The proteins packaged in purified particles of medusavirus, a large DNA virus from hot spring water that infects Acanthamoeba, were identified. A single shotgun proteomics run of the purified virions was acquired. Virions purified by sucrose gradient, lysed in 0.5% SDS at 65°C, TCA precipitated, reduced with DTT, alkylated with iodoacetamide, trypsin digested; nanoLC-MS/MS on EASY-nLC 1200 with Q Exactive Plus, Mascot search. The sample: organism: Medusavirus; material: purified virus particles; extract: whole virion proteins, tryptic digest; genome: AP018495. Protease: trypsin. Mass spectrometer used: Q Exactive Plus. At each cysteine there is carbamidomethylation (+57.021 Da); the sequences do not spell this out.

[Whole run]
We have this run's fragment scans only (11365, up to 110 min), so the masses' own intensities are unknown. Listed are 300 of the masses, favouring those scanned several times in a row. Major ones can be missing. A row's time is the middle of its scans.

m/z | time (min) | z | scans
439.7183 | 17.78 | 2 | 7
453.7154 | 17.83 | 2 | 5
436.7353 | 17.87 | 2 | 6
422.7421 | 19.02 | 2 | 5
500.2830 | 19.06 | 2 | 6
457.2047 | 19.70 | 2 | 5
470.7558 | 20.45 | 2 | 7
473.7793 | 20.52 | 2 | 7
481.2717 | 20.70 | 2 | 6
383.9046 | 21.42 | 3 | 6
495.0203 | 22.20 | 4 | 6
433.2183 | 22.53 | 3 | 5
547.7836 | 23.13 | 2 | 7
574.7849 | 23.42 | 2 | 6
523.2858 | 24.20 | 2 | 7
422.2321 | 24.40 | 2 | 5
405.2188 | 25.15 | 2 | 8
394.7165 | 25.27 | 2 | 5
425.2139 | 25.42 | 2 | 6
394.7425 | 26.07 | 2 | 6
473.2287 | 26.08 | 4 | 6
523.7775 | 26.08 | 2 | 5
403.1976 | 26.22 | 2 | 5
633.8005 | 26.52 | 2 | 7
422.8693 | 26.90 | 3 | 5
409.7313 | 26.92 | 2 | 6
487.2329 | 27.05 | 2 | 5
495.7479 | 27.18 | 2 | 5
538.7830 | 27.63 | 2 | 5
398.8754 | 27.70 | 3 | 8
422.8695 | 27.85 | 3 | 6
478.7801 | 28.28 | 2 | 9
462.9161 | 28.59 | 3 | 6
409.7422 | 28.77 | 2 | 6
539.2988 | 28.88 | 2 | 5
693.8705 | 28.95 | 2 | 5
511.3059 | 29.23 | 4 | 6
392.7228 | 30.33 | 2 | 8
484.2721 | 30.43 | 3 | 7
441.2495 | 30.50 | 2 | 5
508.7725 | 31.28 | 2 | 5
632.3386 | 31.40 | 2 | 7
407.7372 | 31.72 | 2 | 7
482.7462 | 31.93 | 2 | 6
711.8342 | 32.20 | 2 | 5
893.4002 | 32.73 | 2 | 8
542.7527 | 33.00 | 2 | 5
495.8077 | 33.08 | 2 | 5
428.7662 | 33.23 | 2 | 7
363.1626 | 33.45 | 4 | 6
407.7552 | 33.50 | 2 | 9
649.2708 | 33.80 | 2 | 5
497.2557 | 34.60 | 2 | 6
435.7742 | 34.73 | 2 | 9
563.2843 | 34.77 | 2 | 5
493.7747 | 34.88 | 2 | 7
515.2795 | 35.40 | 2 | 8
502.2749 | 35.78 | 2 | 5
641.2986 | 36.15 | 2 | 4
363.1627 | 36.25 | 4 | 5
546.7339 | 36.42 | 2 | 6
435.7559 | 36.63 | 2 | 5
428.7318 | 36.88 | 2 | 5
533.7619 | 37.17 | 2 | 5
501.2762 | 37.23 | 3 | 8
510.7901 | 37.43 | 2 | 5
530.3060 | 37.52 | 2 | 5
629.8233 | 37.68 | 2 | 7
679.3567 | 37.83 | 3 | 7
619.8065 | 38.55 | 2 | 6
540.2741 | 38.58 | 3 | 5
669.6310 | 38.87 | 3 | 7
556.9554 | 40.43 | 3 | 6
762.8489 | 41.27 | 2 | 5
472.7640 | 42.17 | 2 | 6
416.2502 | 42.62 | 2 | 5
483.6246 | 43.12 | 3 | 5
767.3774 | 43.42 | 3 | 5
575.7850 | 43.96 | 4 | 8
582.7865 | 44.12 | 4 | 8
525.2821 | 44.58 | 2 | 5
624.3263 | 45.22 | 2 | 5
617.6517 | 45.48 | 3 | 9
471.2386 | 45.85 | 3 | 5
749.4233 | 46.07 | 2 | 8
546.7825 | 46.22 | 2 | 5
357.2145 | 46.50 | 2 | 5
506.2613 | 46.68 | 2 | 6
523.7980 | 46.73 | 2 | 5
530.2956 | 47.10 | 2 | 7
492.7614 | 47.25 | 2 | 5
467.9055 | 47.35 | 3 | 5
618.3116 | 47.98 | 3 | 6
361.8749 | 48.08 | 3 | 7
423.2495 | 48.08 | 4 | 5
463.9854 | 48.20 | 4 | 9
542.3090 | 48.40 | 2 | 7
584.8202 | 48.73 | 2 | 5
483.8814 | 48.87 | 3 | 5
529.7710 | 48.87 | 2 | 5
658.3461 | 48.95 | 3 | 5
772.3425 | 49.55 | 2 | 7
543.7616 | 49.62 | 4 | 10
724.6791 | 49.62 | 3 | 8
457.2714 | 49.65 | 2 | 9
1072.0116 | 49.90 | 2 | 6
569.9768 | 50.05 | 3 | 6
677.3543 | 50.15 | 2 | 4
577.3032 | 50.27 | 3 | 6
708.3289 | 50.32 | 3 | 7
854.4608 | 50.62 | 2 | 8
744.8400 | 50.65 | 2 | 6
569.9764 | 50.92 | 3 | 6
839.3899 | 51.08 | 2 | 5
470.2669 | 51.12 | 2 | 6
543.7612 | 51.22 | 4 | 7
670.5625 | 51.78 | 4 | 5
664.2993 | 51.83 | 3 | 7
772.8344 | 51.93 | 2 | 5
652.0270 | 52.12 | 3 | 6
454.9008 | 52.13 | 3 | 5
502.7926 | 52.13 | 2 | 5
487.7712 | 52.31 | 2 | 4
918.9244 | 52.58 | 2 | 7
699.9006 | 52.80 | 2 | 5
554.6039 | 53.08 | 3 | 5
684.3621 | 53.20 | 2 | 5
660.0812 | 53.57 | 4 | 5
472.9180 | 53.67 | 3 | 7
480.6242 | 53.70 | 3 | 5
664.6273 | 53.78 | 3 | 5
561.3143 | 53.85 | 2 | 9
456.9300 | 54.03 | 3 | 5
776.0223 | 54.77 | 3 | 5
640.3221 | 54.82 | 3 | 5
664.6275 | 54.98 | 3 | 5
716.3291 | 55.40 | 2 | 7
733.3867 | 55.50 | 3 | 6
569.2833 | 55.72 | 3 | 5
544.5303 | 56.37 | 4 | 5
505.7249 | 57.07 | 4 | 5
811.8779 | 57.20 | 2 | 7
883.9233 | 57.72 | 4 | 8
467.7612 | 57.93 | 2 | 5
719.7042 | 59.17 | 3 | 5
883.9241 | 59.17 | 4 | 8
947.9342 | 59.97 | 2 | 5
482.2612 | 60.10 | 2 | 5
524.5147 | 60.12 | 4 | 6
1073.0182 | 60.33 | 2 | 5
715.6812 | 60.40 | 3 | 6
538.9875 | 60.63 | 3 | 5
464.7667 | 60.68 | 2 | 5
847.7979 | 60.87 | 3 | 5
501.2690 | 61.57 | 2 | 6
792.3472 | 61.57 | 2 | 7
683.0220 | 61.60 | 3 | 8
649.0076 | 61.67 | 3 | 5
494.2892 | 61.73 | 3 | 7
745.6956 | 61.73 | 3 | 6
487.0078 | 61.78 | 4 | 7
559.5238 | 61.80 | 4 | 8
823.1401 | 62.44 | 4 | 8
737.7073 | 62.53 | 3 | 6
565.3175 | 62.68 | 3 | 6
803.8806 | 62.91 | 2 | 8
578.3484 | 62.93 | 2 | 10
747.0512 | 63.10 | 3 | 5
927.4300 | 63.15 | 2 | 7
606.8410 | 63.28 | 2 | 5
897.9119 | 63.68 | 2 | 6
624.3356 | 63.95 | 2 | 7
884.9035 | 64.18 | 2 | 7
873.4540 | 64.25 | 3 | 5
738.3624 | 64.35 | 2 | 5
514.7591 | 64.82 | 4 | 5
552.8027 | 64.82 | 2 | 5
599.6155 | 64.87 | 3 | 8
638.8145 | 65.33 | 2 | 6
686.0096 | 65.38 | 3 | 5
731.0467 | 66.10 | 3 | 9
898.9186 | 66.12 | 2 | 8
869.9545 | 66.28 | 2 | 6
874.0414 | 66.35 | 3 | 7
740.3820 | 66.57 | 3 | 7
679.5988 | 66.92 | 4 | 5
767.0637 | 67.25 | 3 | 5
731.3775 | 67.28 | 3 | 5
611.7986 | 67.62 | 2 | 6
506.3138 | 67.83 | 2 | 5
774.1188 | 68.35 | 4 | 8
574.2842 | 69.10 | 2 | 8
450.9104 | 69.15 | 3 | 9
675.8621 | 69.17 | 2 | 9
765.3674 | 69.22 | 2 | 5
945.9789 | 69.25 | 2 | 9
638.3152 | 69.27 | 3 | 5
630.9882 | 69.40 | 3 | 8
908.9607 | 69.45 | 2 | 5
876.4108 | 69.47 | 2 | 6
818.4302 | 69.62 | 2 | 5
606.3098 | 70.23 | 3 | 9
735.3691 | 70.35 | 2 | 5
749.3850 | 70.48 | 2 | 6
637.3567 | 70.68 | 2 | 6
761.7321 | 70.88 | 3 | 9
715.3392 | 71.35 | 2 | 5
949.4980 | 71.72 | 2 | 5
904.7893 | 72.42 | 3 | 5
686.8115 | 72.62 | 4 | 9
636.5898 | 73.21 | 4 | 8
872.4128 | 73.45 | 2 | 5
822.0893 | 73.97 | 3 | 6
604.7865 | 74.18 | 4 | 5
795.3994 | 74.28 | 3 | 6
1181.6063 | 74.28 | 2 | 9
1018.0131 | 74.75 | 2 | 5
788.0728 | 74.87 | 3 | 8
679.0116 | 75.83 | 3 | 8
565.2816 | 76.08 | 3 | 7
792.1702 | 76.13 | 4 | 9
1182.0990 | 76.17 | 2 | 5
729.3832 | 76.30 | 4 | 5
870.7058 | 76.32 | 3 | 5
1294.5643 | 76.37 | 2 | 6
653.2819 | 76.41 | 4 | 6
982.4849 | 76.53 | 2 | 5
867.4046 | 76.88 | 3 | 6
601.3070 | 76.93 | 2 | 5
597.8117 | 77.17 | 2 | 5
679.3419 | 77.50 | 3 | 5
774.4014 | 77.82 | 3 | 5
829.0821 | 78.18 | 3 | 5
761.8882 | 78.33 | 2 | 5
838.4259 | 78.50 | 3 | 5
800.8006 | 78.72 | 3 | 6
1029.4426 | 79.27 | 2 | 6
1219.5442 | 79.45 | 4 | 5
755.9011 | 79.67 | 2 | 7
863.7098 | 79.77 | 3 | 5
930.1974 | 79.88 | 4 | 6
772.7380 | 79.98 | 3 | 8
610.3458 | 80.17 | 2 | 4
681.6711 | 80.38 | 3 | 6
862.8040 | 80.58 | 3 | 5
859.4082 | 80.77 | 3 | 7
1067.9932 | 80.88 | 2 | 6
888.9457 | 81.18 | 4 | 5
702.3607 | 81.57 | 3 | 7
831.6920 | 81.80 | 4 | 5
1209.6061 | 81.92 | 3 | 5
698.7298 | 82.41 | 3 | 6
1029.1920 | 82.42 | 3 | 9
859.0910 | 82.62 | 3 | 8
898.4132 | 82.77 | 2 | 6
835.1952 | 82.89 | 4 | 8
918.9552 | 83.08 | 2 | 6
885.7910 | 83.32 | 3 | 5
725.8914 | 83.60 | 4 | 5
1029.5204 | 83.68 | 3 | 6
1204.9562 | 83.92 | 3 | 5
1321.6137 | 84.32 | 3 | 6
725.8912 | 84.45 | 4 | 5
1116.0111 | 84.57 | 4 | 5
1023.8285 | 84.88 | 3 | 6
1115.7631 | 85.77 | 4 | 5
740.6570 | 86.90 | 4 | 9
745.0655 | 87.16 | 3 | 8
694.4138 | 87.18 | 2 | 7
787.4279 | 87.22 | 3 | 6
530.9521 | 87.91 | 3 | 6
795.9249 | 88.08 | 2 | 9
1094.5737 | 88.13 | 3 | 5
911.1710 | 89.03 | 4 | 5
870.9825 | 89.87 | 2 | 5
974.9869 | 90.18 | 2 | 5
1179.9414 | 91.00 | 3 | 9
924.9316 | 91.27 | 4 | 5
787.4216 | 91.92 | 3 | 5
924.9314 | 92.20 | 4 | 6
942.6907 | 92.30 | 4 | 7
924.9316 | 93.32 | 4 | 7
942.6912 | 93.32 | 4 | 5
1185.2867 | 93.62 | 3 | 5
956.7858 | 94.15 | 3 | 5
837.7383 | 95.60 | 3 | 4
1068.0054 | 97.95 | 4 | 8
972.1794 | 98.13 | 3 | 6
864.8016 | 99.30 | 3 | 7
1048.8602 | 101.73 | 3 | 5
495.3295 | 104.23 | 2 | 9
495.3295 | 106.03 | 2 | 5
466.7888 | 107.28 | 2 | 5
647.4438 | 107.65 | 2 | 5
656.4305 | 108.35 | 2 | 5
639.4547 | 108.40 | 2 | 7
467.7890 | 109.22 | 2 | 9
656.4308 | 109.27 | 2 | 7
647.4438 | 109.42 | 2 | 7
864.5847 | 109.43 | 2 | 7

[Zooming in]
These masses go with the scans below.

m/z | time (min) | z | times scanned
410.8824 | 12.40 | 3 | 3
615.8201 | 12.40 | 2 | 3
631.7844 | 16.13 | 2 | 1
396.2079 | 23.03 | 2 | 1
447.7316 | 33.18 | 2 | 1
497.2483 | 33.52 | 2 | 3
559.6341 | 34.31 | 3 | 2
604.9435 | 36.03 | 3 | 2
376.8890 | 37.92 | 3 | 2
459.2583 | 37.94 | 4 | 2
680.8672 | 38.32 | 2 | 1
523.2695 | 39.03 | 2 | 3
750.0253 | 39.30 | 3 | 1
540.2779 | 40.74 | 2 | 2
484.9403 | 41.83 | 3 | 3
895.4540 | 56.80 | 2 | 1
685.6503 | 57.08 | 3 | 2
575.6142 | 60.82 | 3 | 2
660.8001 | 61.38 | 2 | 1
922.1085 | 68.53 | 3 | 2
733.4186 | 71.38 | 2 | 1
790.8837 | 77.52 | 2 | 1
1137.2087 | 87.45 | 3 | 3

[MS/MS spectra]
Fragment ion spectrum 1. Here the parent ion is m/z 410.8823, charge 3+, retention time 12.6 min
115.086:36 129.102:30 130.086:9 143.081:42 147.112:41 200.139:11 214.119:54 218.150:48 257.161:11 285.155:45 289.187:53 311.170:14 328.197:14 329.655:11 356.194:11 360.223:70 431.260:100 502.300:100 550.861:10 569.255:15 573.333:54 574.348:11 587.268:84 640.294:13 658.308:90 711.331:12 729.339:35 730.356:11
Possible identities: {"KAEEEAAAAAAAK": "near certain, 99%"}
Peak assignments: y_6 = 502.30; y_5 = 431.26; b_6 = 658.31; b_5 = 587.27; y_4 = 360.22; y_7 = 573.33; internal AAA = 214.12; y_3 = 289.19; y_2 = 218.15; internal AAAA = 285.16; internal AA = 143.08; y_1 = 147.11; internal AA-CO = 115.09; b_7 = 729.34; y_1-H2O = 129.10; b_5-H2O = 569.26; b_3-H2O = 311.17; b_6-H2O = 640.29; b_7-H2O = 711.33; b_2 = 200.14; b_6^2 = 329.66; y_1-NH3 = 130.09

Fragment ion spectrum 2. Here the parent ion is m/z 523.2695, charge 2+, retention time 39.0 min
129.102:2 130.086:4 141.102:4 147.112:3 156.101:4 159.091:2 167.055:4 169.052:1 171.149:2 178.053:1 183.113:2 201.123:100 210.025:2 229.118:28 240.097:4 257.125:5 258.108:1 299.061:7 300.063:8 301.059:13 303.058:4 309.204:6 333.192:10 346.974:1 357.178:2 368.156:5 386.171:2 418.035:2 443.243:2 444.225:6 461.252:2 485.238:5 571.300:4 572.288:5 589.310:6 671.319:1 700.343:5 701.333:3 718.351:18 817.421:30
Possible identities: {"DIVEQQWK": "near certain, 98%"}
Peak assignments: a_2 = 201.12; y_6 = 817.42; b_2 = 229.12; y_5 = 718.35; y_2 = 333.19; y_4 = 589.31; y_3-NH3 = 444.23; y_4-NH3 = 572.29; internal VEQQ = 485.24; y_5-H2O = 700.34; internal QQ = 257.13; internal EQ-H2O = 240.10; y_1-NH3 = 130.09; y_4-H2O = 571.30; y_1 = 147.11; y_5-NH3 = 701.33; y_3-H2O = 443.24; y_3 = 461.25; y_1-H2O = 129.10; internal VEQ = 357.18; Imm-W = 159.09; internal EQ = 258.11

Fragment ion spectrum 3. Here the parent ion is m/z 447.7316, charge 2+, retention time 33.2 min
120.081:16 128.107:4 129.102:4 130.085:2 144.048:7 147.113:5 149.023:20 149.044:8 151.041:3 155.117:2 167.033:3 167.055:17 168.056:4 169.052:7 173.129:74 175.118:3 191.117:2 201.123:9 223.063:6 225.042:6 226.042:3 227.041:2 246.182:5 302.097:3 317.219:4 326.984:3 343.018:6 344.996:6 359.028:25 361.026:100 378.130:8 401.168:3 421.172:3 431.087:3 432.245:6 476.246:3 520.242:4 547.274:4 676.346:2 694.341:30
Possible identities: {"TVFDDAVK": "near certain, 99%"}
Peak assignments: a_2 = 173.13; y_6 = 694.34; Imm-F = 120.08; b_2 = 201.12; internal FDD = 378.13; y_4 = 432.25; y_1 = 147.11; y_2 = 246.18; y_3 = 317.22; y_5 = 547.27; y_1-H2O = 129.10; internal DDA = 302.10; internal DDAV = 401.17; y_1-NH3 = 130.09

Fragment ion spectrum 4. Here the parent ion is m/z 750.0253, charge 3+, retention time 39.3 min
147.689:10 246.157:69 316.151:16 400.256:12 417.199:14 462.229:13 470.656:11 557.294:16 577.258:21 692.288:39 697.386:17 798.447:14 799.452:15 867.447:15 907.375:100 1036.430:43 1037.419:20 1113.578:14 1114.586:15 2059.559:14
Possible identities: {"ASLKEPATSLDVESQDDTDAR": "near certain, 99%"}
Peak assignments: y_8 = 907.38; y_2 = 246.16; y_9 = 1036.43; y_6 = 692.29; y_5 = 577.26; b_7 = 697.39; internal SLD = 316.15; b_11^2 = 557.29; b_11 iso1 = 1114.59; b_9-H2O = 867.45; b_8 = 798.45; b_11 = 1113.58; internal TSLD = 417.20; y_4 = 462.23; b_4 = 400.26

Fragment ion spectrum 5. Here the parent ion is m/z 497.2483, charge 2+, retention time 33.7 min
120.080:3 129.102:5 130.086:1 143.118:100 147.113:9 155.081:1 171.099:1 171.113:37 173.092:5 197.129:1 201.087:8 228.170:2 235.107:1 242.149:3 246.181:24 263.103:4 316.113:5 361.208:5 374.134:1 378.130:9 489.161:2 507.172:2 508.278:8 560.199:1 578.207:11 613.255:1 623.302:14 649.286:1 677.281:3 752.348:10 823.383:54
Possible identities: {"AVAEDFDVK": "near certain, 99%"}
Peak assignments: a_2 = 143.12; y_7 = 823.38; b_2 = 171.11; y_2 = 246.18; y_5 = 623.30; y_6 = 752.35; internal DFD = 378.13; y_1 = 147.11; y_4 = 508.28; internal AE = 201.09; y_3 = 361.21; internal AED = 316.11; internal AE-CO = 173.09; y_1-H2O = 129.10; internal DF = 263.10; b_3 = 242.15; Imm-F = 120.08; internal EDFD = 507.17; y_2-H2O = 228.17; internal DF-CO = 235.11; y_1-NH3 = 130.09

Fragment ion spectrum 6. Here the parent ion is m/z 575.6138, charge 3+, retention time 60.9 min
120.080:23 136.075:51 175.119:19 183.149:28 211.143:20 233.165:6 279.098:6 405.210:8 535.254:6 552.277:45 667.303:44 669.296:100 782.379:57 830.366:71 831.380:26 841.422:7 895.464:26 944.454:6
Possible identities: {"ERPNGDILYDFTER": "near certain, 99%"}
Peak assignments: b_6 = 669.30; y_6 = 830.37; b_7 = 782.38; Imm-Y = 136.08; y_4 = 552.28; y_5 = 667.30; b_8 = 895.46; Imm-F = 120.08; y_1 = 175.12; y_3 = 405.21; internal YD = 279.10; y_4-NH3 = 535.25

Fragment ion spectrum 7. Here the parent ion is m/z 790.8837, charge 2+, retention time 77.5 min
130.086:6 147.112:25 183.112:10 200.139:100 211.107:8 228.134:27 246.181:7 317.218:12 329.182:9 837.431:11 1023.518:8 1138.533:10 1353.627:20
Possible identities: {"NLTNDWEDYLAVK": "near certain, 99%"}
Peak assignments: a_2 = 200.14; b_2 = 228.13; y_1 = 147.11; y_11 = 1353.63; y_3 = 317.22; y_7 = 837.43; y_9 = 1138.53; b_3 = 329.18; b_2-NH3 = 211.11; y_8 = 1023.52; y_2 = 246.18; y_1-NH3 = 130.09

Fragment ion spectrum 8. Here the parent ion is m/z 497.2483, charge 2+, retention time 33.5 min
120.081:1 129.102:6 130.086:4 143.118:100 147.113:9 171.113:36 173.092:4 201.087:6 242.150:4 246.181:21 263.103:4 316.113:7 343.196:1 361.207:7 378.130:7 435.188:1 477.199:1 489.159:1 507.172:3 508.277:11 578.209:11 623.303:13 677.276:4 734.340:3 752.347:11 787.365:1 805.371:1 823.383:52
Same precursor as scan 5 and at about the same time. The peaks in common include that scan's b_3, y_1, y_2, y_3, y_4, y_5, y_6 and y_7.
Possible identities: {"AVAEDFDVK": "near certain, 99%"}
Peak assignments: a_2 = 143.12; y_7 = 823.38; b_2 = 171.11; y_2 = 246.18; y_5 = 623.30; y_4 = 508.28; y_6 = 752.35; y_1 = 147.11; internal DFD = 378.13; internal AED = 316.11; y_3 = 361.21; y_1-H2O = 129.10; internal AE = 201.09; internal AE-CO = 173.09; b_3 = 242.15; internal DF = 263.10; y_1-NH3 = 130.09; internal EDFD = 507.17; y_6-H2O = 734.34; y_7-H2O = 805.37; internal DFDV = 477.20; y_3-H2O = 343.20; Imm-F = 120.08

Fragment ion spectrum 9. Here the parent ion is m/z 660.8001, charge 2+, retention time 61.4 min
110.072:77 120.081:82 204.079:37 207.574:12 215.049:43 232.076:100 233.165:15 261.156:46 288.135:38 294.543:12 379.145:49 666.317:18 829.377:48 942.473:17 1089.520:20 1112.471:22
Possible identities: {"ACFLYFEENK": "near certain, 99%"}
Peak assignments: b_2 = 232.08; Imm-F = 120.08; b_3 = 379.15; y_6 = 829.38; y_2 = 261.16; a_2 = 204.08; y_8 = 1089.52; y_5 = 666.32

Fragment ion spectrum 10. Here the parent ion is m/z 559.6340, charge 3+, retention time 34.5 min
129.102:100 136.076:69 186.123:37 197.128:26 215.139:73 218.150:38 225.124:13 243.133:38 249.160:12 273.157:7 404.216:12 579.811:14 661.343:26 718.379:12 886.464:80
Possible identities: {"ELLYSGKPANTVADAK": "very likely, 90%"}
Peak assignments: y_1-H2O = 129.10; y_9 = 886.46; a_2 = 215.14; Imm-Y = 136.08; y_2 = 218.15; b_2 = 243.13; internal GK = 186.12; y_13^2 = 661.34; y_12^2 = 579.81; b_2-H2O = 225.12; y_4 = 404.22; y_7 = 718.38; internal SGK = 273.16

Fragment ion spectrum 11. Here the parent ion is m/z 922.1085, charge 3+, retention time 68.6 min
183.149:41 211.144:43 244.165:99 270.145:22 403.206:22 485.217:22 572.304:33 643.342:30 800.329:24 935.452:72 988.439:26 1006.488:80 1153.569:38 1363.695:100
Possible identities: {"EHFAEEGSTVSVGAPLFAYEAGAEAPK": "very likely, 90%"}
Peak assignments: y_13 = 1363.70; y_2 = 244.17; y_10 = 1006.49; y_9 = 935.45; internal PL = 211.14; internal PL-CO = 183.15; y_11 = 1153.57; y_6 = 572.30; y_7 = 643.34; b_7 = 800.33; b_4 = 485.22

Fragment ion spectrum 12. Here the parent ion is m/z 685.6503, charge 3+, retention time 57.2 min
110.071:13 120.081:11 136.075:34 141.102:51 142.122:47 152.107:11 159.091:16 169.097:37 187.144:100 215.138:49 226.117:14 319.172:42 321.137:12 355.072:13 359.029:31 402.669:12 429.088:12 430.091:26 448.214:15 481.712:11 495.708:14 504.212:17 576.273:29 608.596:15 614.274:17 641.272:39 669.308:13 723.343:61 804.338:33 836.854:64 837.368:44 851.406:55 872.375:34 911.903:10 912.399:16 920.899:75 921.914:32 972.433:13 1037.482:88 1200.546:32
Possible identities: {"LTPAGYDHYWQFQEGSR": "near certain, 99%"}
Peak assignments: a_2 = 187.14; y_8 = 1037.48; y_15^2 = 920.90; y_13^2 = 836.85; y_6 = 723.34; y_7 = 851.41; internal PA-CO = 141.10; b_2 = 215.14; y_3 = 319.17; internal PAGYDH = 641.27; internal PA = 169.10; Imm-Y = 136.08; y_14^2 = 872.38; y_9 = 1200.55; y_5 = 576.27; internal PAGYD = 504.21; y_15^3 = 614.27; Imm-W = 159.09; y_15-NH3^2 = 912.40; y_4 = 448.21; internal PAG = 226.12; y_10^2 = 669.31; Imm-H = 110.07; Imm-F = 120.08; y_15-H2O^2 = 911.90

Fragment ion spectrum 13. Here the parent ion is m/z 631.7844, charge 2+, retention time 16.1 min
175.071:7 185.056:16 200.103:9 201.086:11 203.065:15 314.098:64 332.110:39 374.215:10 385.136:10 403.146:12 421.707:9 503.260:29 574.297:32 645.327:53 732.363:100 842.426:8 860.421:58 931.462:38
Possible identities: {"DSEAQSAAEQAR": "near certain, 99%"}
Peak assignments: y_7 = 732.36; b_3-H2O = 314.10; y_8 = 860.42; y_6 = 645.33; b_3 = 332.11; y_9 = 931.46; y_5 = 574.30; y_4 = 503.26; b_2-H2O = 185.06; b_2 = 203.07; b_4 = 403.15; internal EA = 201.09; y_3 = 374.22; b_4-H2O = 385.14; y_8-H2O^2 = 421.71; internal AQ = 200.10; y_8-H2O = 842.43; a_2 = 175.07

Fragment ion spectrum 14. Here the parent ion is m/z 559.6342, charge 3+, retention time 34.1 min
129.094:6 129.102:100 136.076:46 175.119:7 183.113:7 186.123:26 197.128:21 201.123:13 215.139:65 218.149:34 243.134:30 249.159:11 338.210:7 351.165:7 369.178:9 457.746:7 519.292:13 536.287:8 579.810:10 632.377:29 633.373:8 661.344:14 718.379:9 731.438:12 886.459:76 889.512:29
The same precursor as scan 10 and at about the same time. Recurring here: scan 10's b_2, y_2, y_7, y_9, y_12^2 and y_13^2.
Possible identities: {"ELLYSGKPANTVADAK": "very likely, 90%"}
Peak assignments: y_1-H2O = 129.10; y_9 = 886.46; a_2 = 215.14; Imm-Y = 136.08; y_2 = 218.15; b_2 = 243.13; internal GK = 186.12; y_13^2 = 661.34; b_4 = 519.29; y_2-NH3 = 201.12; y_12^2 = 579.81; y_7 = 718.38; y_11^2 = 536.29; b_3-H2O = 338.21

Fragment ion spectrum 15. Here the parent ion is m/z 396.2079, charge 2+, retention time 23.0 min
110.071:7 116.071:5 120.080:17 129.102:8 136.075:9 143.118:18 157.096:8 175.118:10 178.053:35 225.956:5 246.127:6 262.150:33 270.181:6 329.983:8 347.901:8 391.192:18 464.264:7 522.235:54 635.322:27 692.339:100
Possible identities: {"VGLMESR": "near certain, 99%"}
Peak assignments: y_6 = 692.34; y_4 = 522.24; y_2 = 262.15; y_5 = 635.32; y_3 = 391.19; y_1 = 175.12; a_2 = 129.10; b_2 = 157.10; b_3 = 270.18

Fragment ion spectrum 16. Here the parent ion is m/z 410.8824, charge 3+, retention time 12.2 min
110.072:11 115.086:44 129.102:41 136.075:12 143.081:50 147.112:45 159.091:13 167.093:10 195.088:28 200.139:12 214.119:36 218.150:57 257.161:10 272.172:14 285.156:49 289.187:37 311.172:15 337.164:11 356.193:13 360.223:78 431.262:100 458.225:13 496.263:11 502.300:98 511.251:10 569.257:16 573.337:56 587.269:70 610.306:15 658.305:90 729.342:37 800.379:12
The same precursor as scan 1 and at about the same time. The peaks in common include scan 1's b_7, y_1, y_2, y_3, y_4, y_5, y_6 and y_7.
Possible identities: {"KAEEEAAAAAAAK": "near certain, 99%"}
Peak assignments: y_5 = 431.26; y_6 = 502.30; b_6 = 658.31; y_4 = 360.22; b_5 = 587.27; y_2 = 218.15; y_7 = 573.34; internal AA = 143.08; internal AAAA = 285.16; y_1 = 147.11; internal AA-CO = 115.09; y_1-H2O = 129.10; b_7 = 729.34; y_3 = 289.19; internal AAA = 214.12; b_5-H2O = 569.26; b_3-H2O = 311.17; b_4 = 458.23; b_2 = 200.14; b_8 = 800.38

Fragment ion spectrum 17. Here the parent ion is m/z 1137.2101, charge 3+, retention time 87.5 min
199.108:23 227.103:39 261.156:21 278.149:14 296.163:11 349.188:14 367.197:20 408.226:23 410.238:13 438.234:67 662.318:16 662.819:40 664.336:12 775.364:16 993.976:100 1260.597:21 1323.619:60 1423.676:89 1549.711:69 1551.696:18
Possible identities: {"KEGLDVFQDDIYPPTAAPEPTTTAEEWFGGK": "toss-up, 60%"}
Peak assignments: y_19^2 = 993.98; b_12 = 1423.68; y_14 = 1549.71; internal PPTAA = 438.23; y_12 = 1323.62; internal PE = 227.10; y_4 = 408.23; internal PT = 199.11; y_3 = 261.16; b_11 = 1260.60; internal PPTA = 367.20; y_14^2 = 775.36; y_12^2 = 662.32; internal PPT-H2O = 278.15; b_4-H2O = 410.24; internal PPT = 296.16

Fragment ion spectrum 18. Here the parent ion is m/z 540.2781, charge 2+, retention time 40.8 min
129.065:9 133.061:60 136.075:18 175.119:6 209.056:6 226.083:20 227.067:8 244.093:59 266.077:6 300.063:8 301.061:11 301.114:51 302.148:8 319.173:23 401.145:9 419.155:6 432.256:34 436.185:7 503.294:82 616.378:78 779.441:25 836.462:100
Possible identities: {"DQGYLAISGR": "near certain, 99%"}
Peak assignments: y_8 = 836.46; y_5 = 503.29; y_6 = 616.38; b_2 = 244.09; b_3 = 301.11; y_4 = 432.26; y_7 = 779.44; y_3 = 319.17; b_2-H2O = 226.08; Imm-Y = 136.08; b_2-NH3 = 227.07; y_3-NH3 = 302.15; y_1 = 175.12

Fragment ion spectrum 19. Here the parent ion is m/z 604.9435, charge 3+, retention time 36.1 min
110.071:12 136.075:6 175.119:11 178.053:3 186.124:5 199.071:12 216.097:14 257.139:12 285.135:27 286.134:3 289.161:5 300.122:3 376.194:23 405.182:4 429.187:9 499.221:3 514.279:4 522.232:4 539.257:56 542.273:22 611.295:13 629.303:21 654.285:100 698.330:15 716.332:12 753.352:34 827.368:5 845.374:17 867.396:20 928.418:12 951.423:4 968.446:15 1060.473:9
Possible identities: {"HFSGLSSETNVDYSNR": "near certain, 99%"}
Peak assignments: y_5 = 654.29; y_4 = 539.26; y_6 = 753.35; b_2 = 285.14; y_3 = 376.19; b_5 = 542.27; b_6 = 629.30; y_7 = 867.40; b_8 = 845.37; b_7-H2O = 698.33; y_8 = 968.45; internal TN = 216.10; b_6-H2O = 611.30; Imm-H = 110.07; a_2 = 257.14; b_9-H2O = 928.42; b_7 = 716.33; y_1 = 175.12; b_4 = 429.19; b_10 = 1060.47; Imm-Y = 136.08; b_8-H2O = 827.37; y_2 = 289.16; y_4-NH3 = 522.23; a_5 = 514.28; y_8-NH3 = 951.42

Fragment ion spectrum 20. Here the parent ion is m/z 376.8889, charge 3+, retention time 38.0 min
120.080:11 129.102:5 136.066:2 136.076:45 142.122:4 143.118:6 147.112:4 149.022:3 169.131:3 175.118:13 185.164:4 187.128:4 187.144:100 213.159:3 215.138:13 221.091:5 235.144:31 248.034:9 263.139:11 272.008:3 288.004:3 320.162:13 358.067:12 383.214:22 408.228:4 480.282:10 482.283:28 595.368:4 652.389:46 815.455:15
Possible identities: {"TIVYGLVAHR": "near certain, 99%"}
Peak assignments: a_2 = 187.14; y_6 = 652.39; Imm-Y = 136.08; internal VY-CO = 235.14; y_4 = 482.28; y_3 = 383.21; y_7 = 815.46; internal VYG = 320.16; y_1 = 175.12; b_2 = 215.14; internal VY = 263.14; internal YG = 221.09; internal IV-CO = 185.16; y_5 = 595.37; y_7^2 = 408.23; internal IV = 213.16

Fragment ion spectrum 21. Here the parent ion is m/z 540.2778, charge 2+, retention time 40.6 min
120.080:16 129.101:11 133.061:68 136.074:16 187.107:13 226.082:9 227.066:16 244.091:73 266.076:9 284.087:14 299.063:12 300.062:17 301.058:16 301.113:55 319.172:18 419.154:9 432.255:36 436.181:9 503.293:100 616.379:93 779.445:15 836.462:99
Same precursor as scan 18 and at about the same time. Recurring here: that scan's b_2, b_3, y_3, y_4, y_5, y_6, y_7 and y_8.
Possible identities: {"DQGYLAISGR": "near certain, 99%"}
Peak assignments: y_5 = 503.29; y_8 = 836.46; y_6 = 616.38; b_2 = 244.09; b_3 = 301.11; y_4 = 432.26; y_3 = 319.17; b_2-NH3 = 227.07; Imm-Y = 136.07; y_7 = 779.45; b_3-NH3 = 284.09; b_2-H2O = 226.08

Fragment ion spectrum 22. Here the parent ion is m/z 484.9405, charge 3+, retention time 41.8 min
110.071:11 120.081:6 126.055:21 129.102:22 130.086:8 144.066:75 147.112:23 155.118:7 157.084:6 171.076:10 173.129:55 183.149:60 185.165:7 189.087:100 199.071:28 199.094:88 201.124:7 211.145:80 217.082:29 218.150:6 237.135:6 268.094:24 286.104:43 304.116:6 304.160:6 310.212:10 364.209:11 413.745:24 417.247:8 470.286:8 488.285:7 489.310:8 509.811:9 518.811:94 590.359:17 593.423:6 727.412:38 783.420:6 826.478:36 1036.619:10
Possible identities: {"DTSIPLVHTTVAAK": "near certain, 99%"}
Peak assignments: a_2 = 189.09; y_10^2 = 518.81; internal IP = 211.15; internal IP-CO = 183.15; b_3-H2O = 286.10; y_7 = 727.41; y_8 = 826.48; b_2 = 217.08; b_2-H2O = 199.07; y_8^2 = 413.75; y_1 = 147.11; y_1-H2O = 129.10; y_6 = 590.36; Imm-H = 110.07; y_7^2 = 364.21; y_10 = 1036.62; internal PLV = 310.21; y_10-H2O^2 = 509.81; y_9^2 = 470.29; y_5 = 489.31; y_1-NH3 = 130.09; y_2-NH3 = 201.12; y_2 = 218.15; b_3 = 304.12; internal VH = 237.14

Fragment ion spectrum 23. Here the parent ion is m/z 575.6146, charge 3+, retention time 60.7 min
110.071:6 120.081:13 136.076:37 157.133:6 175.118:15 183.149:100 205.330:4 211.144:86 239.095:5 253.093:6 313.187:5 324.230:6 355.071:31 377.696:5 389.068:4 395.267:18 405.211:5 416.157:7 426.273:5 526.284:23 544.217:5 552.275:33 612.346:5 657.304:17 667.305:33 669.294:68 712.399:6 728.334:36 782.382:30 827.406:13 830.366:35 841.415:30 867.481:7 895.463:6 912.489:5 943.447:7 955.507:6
Same precursor as scan 6 and at about the same time. The peaks in common include that scan's b_6, b_7, b_8, y_1, y_3, y_4, y_5 and y_6.
Possible identities: {"ERPNGDILYDFTER": "near certain, 99%"}
Peak assignments: b_6 = 669.29; Imm-Y = 136.08; y_6 = 830.37; y_5 = 667.31; y_4 = 552.28; b_7 = 782.38; y_1 = 175.12; Imm-F = 120.08; y_7 = 943.45; b_8 = 895.46; y_3 = 405.21

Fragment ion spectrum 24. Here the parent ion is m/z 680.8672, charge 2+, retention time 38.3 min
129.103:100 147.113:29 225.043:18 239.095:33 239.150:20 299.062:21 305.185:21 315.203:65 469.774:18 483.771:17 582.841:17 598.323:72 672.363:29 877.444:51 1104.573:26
Possible identities: no peptide assigned

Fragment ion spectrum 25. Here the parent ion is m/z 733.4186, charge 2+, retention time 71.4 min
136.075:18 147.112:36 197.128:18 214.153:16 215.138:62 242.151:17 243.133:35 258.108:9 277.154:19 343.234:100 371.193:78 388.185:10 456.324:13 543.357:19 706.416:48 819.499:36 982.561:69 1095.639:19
Possible identities: {"LEQIYLYSLPVK": "near certain, 99%"}
Peak assignments: y_3 = 343.23; b_3 = 371.19; y_8 = 982.56; a_2 = 215.14; y_6 = 706.42; y_7 = 819.50; y_1 = 147.11; b_2 = 243.13; y_5 = 543.36; y_9 = 1095.64; internal IY = 277.15; Imm-Y = 136.08; internal PV = 197.13; internal QI = 242.15; internal QI-CO = 214.15; y_4 = 456.32; internal EQ = 258.11

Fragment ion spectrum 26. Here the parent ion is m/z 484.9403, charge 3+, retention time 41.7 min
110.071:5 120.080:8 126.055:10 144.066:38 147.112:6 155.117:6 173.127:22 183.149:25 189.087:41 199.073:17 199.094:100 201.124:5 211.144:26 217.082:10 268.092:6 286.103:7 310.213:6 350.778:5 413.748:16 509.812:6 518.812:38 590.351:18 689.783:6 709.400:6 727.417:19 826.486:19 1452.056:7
Same precursor as scan 22 and at about the same time. Shared peaks include scan 22's b_2, y_1, y_6, y_7, y_8, y_8^2 and y_10^2.
Possible identities: {"DTSIPLVHTTVAAK": "very likely, 90%"}
Peak assignments: a_2 = 189.09; y_10^2 = 518.81; internal IP = 211.14; internal IP-CO = 183.15; y_8 = 826.49; y_7 = 727.42; y_6 = 590.35; b_2-H2O = 199.07; y_8^2 = 413.75; b_2 = 217.08; b_3-H2O = 286.10; y_1 = 147.11; y_10-H2O^2 = 509.81; y_7-H2O = 709.40; internal PLV = 310.21; Imm-H = 110.07; y_2-NH3 = 201.12

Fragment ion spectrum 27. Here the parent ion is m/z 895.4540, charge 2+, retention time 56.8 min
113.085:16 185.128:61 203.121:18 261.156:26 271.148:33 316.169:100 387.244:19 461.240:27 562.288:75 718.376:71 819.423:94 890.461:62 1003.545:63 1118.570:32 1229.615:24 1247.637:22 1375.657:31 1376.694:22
Possible identities: {"LAMVEQDLATGVTAEGGK": "near certain, 99%"}
Peak assignments: b_3 = 316.17; y_9 = 819.42; y_6 = 562.29; y_8 = 718.38; y_11 = 1003.55; y_10 = 890.46; b_2 = 185.13; y_12 = 1118.57; y_5 = 461.24; y_3 = 261.16; y_13-NH3 = 1229.62

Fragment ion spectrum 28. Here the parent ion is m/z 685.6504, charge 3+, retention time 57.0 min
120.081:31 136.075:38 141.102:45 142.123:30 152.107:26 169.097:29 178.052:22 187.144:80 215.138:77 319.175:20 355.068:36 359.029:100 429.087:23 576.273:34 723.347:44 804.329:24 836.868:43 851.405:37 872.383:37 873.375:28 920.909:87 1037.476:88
The same precursor as scan 12 and at about the same time. The peaks in common include scan 12's y_3, y_5, y_6, y_7, y_8, y_13^2, y_14^2 and y_15^2.
Possible identities: {"LTPAGYDHYWQFQEGSR": "near certain, 99%"}
Peak assignments: y_8 = 1037.48; y_15^2 = 920.91; a_2 = 187.14; b_2 = 215.14; internal PA-CO = 141.10; y_6 = 723.35; y_13^2 = 836.87; Imm-Y = 136.08; y_14^2 = 872.38; y_7 = 851.41; y_5 = 576.27; Imm-F = 120.08; internal PA = 169.10; y_3 = 319.18

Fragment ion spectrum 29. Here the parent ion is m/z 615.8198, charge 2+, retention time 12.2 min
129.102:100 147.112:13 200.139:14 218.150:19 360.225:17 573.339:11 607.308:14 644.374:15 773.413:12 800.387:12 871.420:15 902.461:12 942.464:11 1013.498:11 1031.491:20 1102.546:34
The same neutral mass as scan 1, at another charge and at about the same time. Recurring here: scan 1's b_2, y_1, y_2, y_4 and y_7.
Possible identities: {"KAEEEAAAAAAAK": "near certain, 99%"}
Peak assignments: y_1-H2O = 129.10; y_12 = 1102.55; y_11 = 1031.49; y_2 = 218.15; y_4 = 360.23; y_8 = 644.37; b_9 = 871.42; b_2 = 200.14; precursor-NH3^2 = 607.31; y_1 = 147.11; y_9 = 773.41; y_10 = 902.46; b_8 = 800.39; b_11 = 1013.50; b_10 = 942.46; y_7 = 573.34

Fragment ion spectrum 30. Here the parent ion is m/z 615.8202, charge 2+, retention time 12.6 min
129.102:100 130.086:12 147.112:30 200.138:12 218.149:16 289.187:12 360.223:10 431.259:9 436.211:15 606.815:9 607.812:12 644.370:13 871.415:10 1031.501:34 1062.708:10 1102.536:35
The same neutral mass as scan 16, in a different charge state and at about the same time. The peaks in common include that scan's b_2, y_1, y_2, y_3, y_4 and y_5.
Possible identities: {"KAEEEAAAAAAAK": "near certain, 99%"}
Peak assignments: y_1-H2O = 129.10; y_12 = 1102.54; y_11 = 1031.50; y_1 = 147.11; y_2 = 218.15; b_9^2 = 436.21; y_8 = 644.37; y_1-NH3 = 130.09; y_3 = 289.19; b_2 = 200.14; b_9 = 871.42; y_4 = 360.22; y_5 = 431.26; precursor-H2O^2 = 606.82

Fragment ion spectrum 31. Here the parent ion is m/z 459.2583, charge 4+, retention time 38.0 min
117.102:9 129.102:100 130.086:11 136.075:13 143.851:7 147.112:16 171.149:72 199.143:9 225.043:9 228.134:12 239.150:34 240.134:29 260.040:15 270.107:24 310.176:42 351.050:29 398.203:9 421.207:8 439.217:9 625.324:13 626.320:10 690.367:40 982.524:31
Possible identities: {"VVQKPGDKPFISVEYK": "very likely, 90%"}
Peak assignments: y_1-H2O = 129.10; a_2 = 171.15; y_2 = 310.18; y_12^2 = 690.37; y_8 = 982.52; internal PGD = 270.11; y_1 = 147.11; Imm-Y = 136.08; y_5 = 625.32; internal VQ = 228.13; y_1-NH3 = 130.09; b_2 = 199.14; y_3 = 439.22; internal KPGD = 398.20; y_3-H2O = 421.21

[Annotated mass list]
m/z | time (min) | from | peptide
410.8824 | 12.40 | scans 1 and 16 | KAEEEAAAAAAAK
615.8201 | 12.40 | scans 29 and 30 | KAEEEAAAAAAAK
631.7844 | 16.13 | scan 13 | DSEAQSAAEQAR
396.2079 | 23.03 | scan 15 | VGLMESR
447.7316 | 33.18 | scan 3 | TVFDDAVK
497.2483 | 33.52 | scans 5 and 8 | AVAEDFDVK
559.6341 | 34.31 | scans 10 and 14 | ELLYSGKPANTVADAK
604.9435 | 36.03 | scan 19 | HFSGLSSETNVDYSNR
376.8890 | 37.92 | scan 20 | TIVYGLVAHR
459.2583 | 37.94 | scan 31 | VVQKPGDKPFISVEYK
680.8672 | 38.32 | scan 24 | unassigned
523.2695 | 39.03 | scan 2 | DIVEQQWK
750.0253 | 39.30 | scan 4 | ASLKEPATSLDVESQDDTDAR
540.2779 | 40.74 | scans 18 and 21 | DQGYLAISGR
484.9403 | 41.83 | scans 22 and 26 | DTSIPLVHTTVAAK
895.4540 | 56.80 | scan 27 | LAMVEQDLATGVTAEGGK
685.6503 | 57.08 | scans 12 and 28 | LTPAGYDHYWQFQEGSR
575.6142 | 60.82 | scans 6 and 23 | ERPNGDILYDFTER
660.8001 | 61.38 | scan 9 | ACFLYFEENK
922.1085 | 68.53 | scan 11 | EHFAEEGSTVSVGAPLFAYEAGAEAPK
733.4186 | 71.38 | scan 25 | LEQIYLYSLPVK
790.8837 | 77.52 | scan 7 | NLTNDWEDYLAVK
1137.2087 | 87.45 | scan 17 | KEGLDVFQDDIYPPTAAPEPTTTAEEWFGGK (uncertain)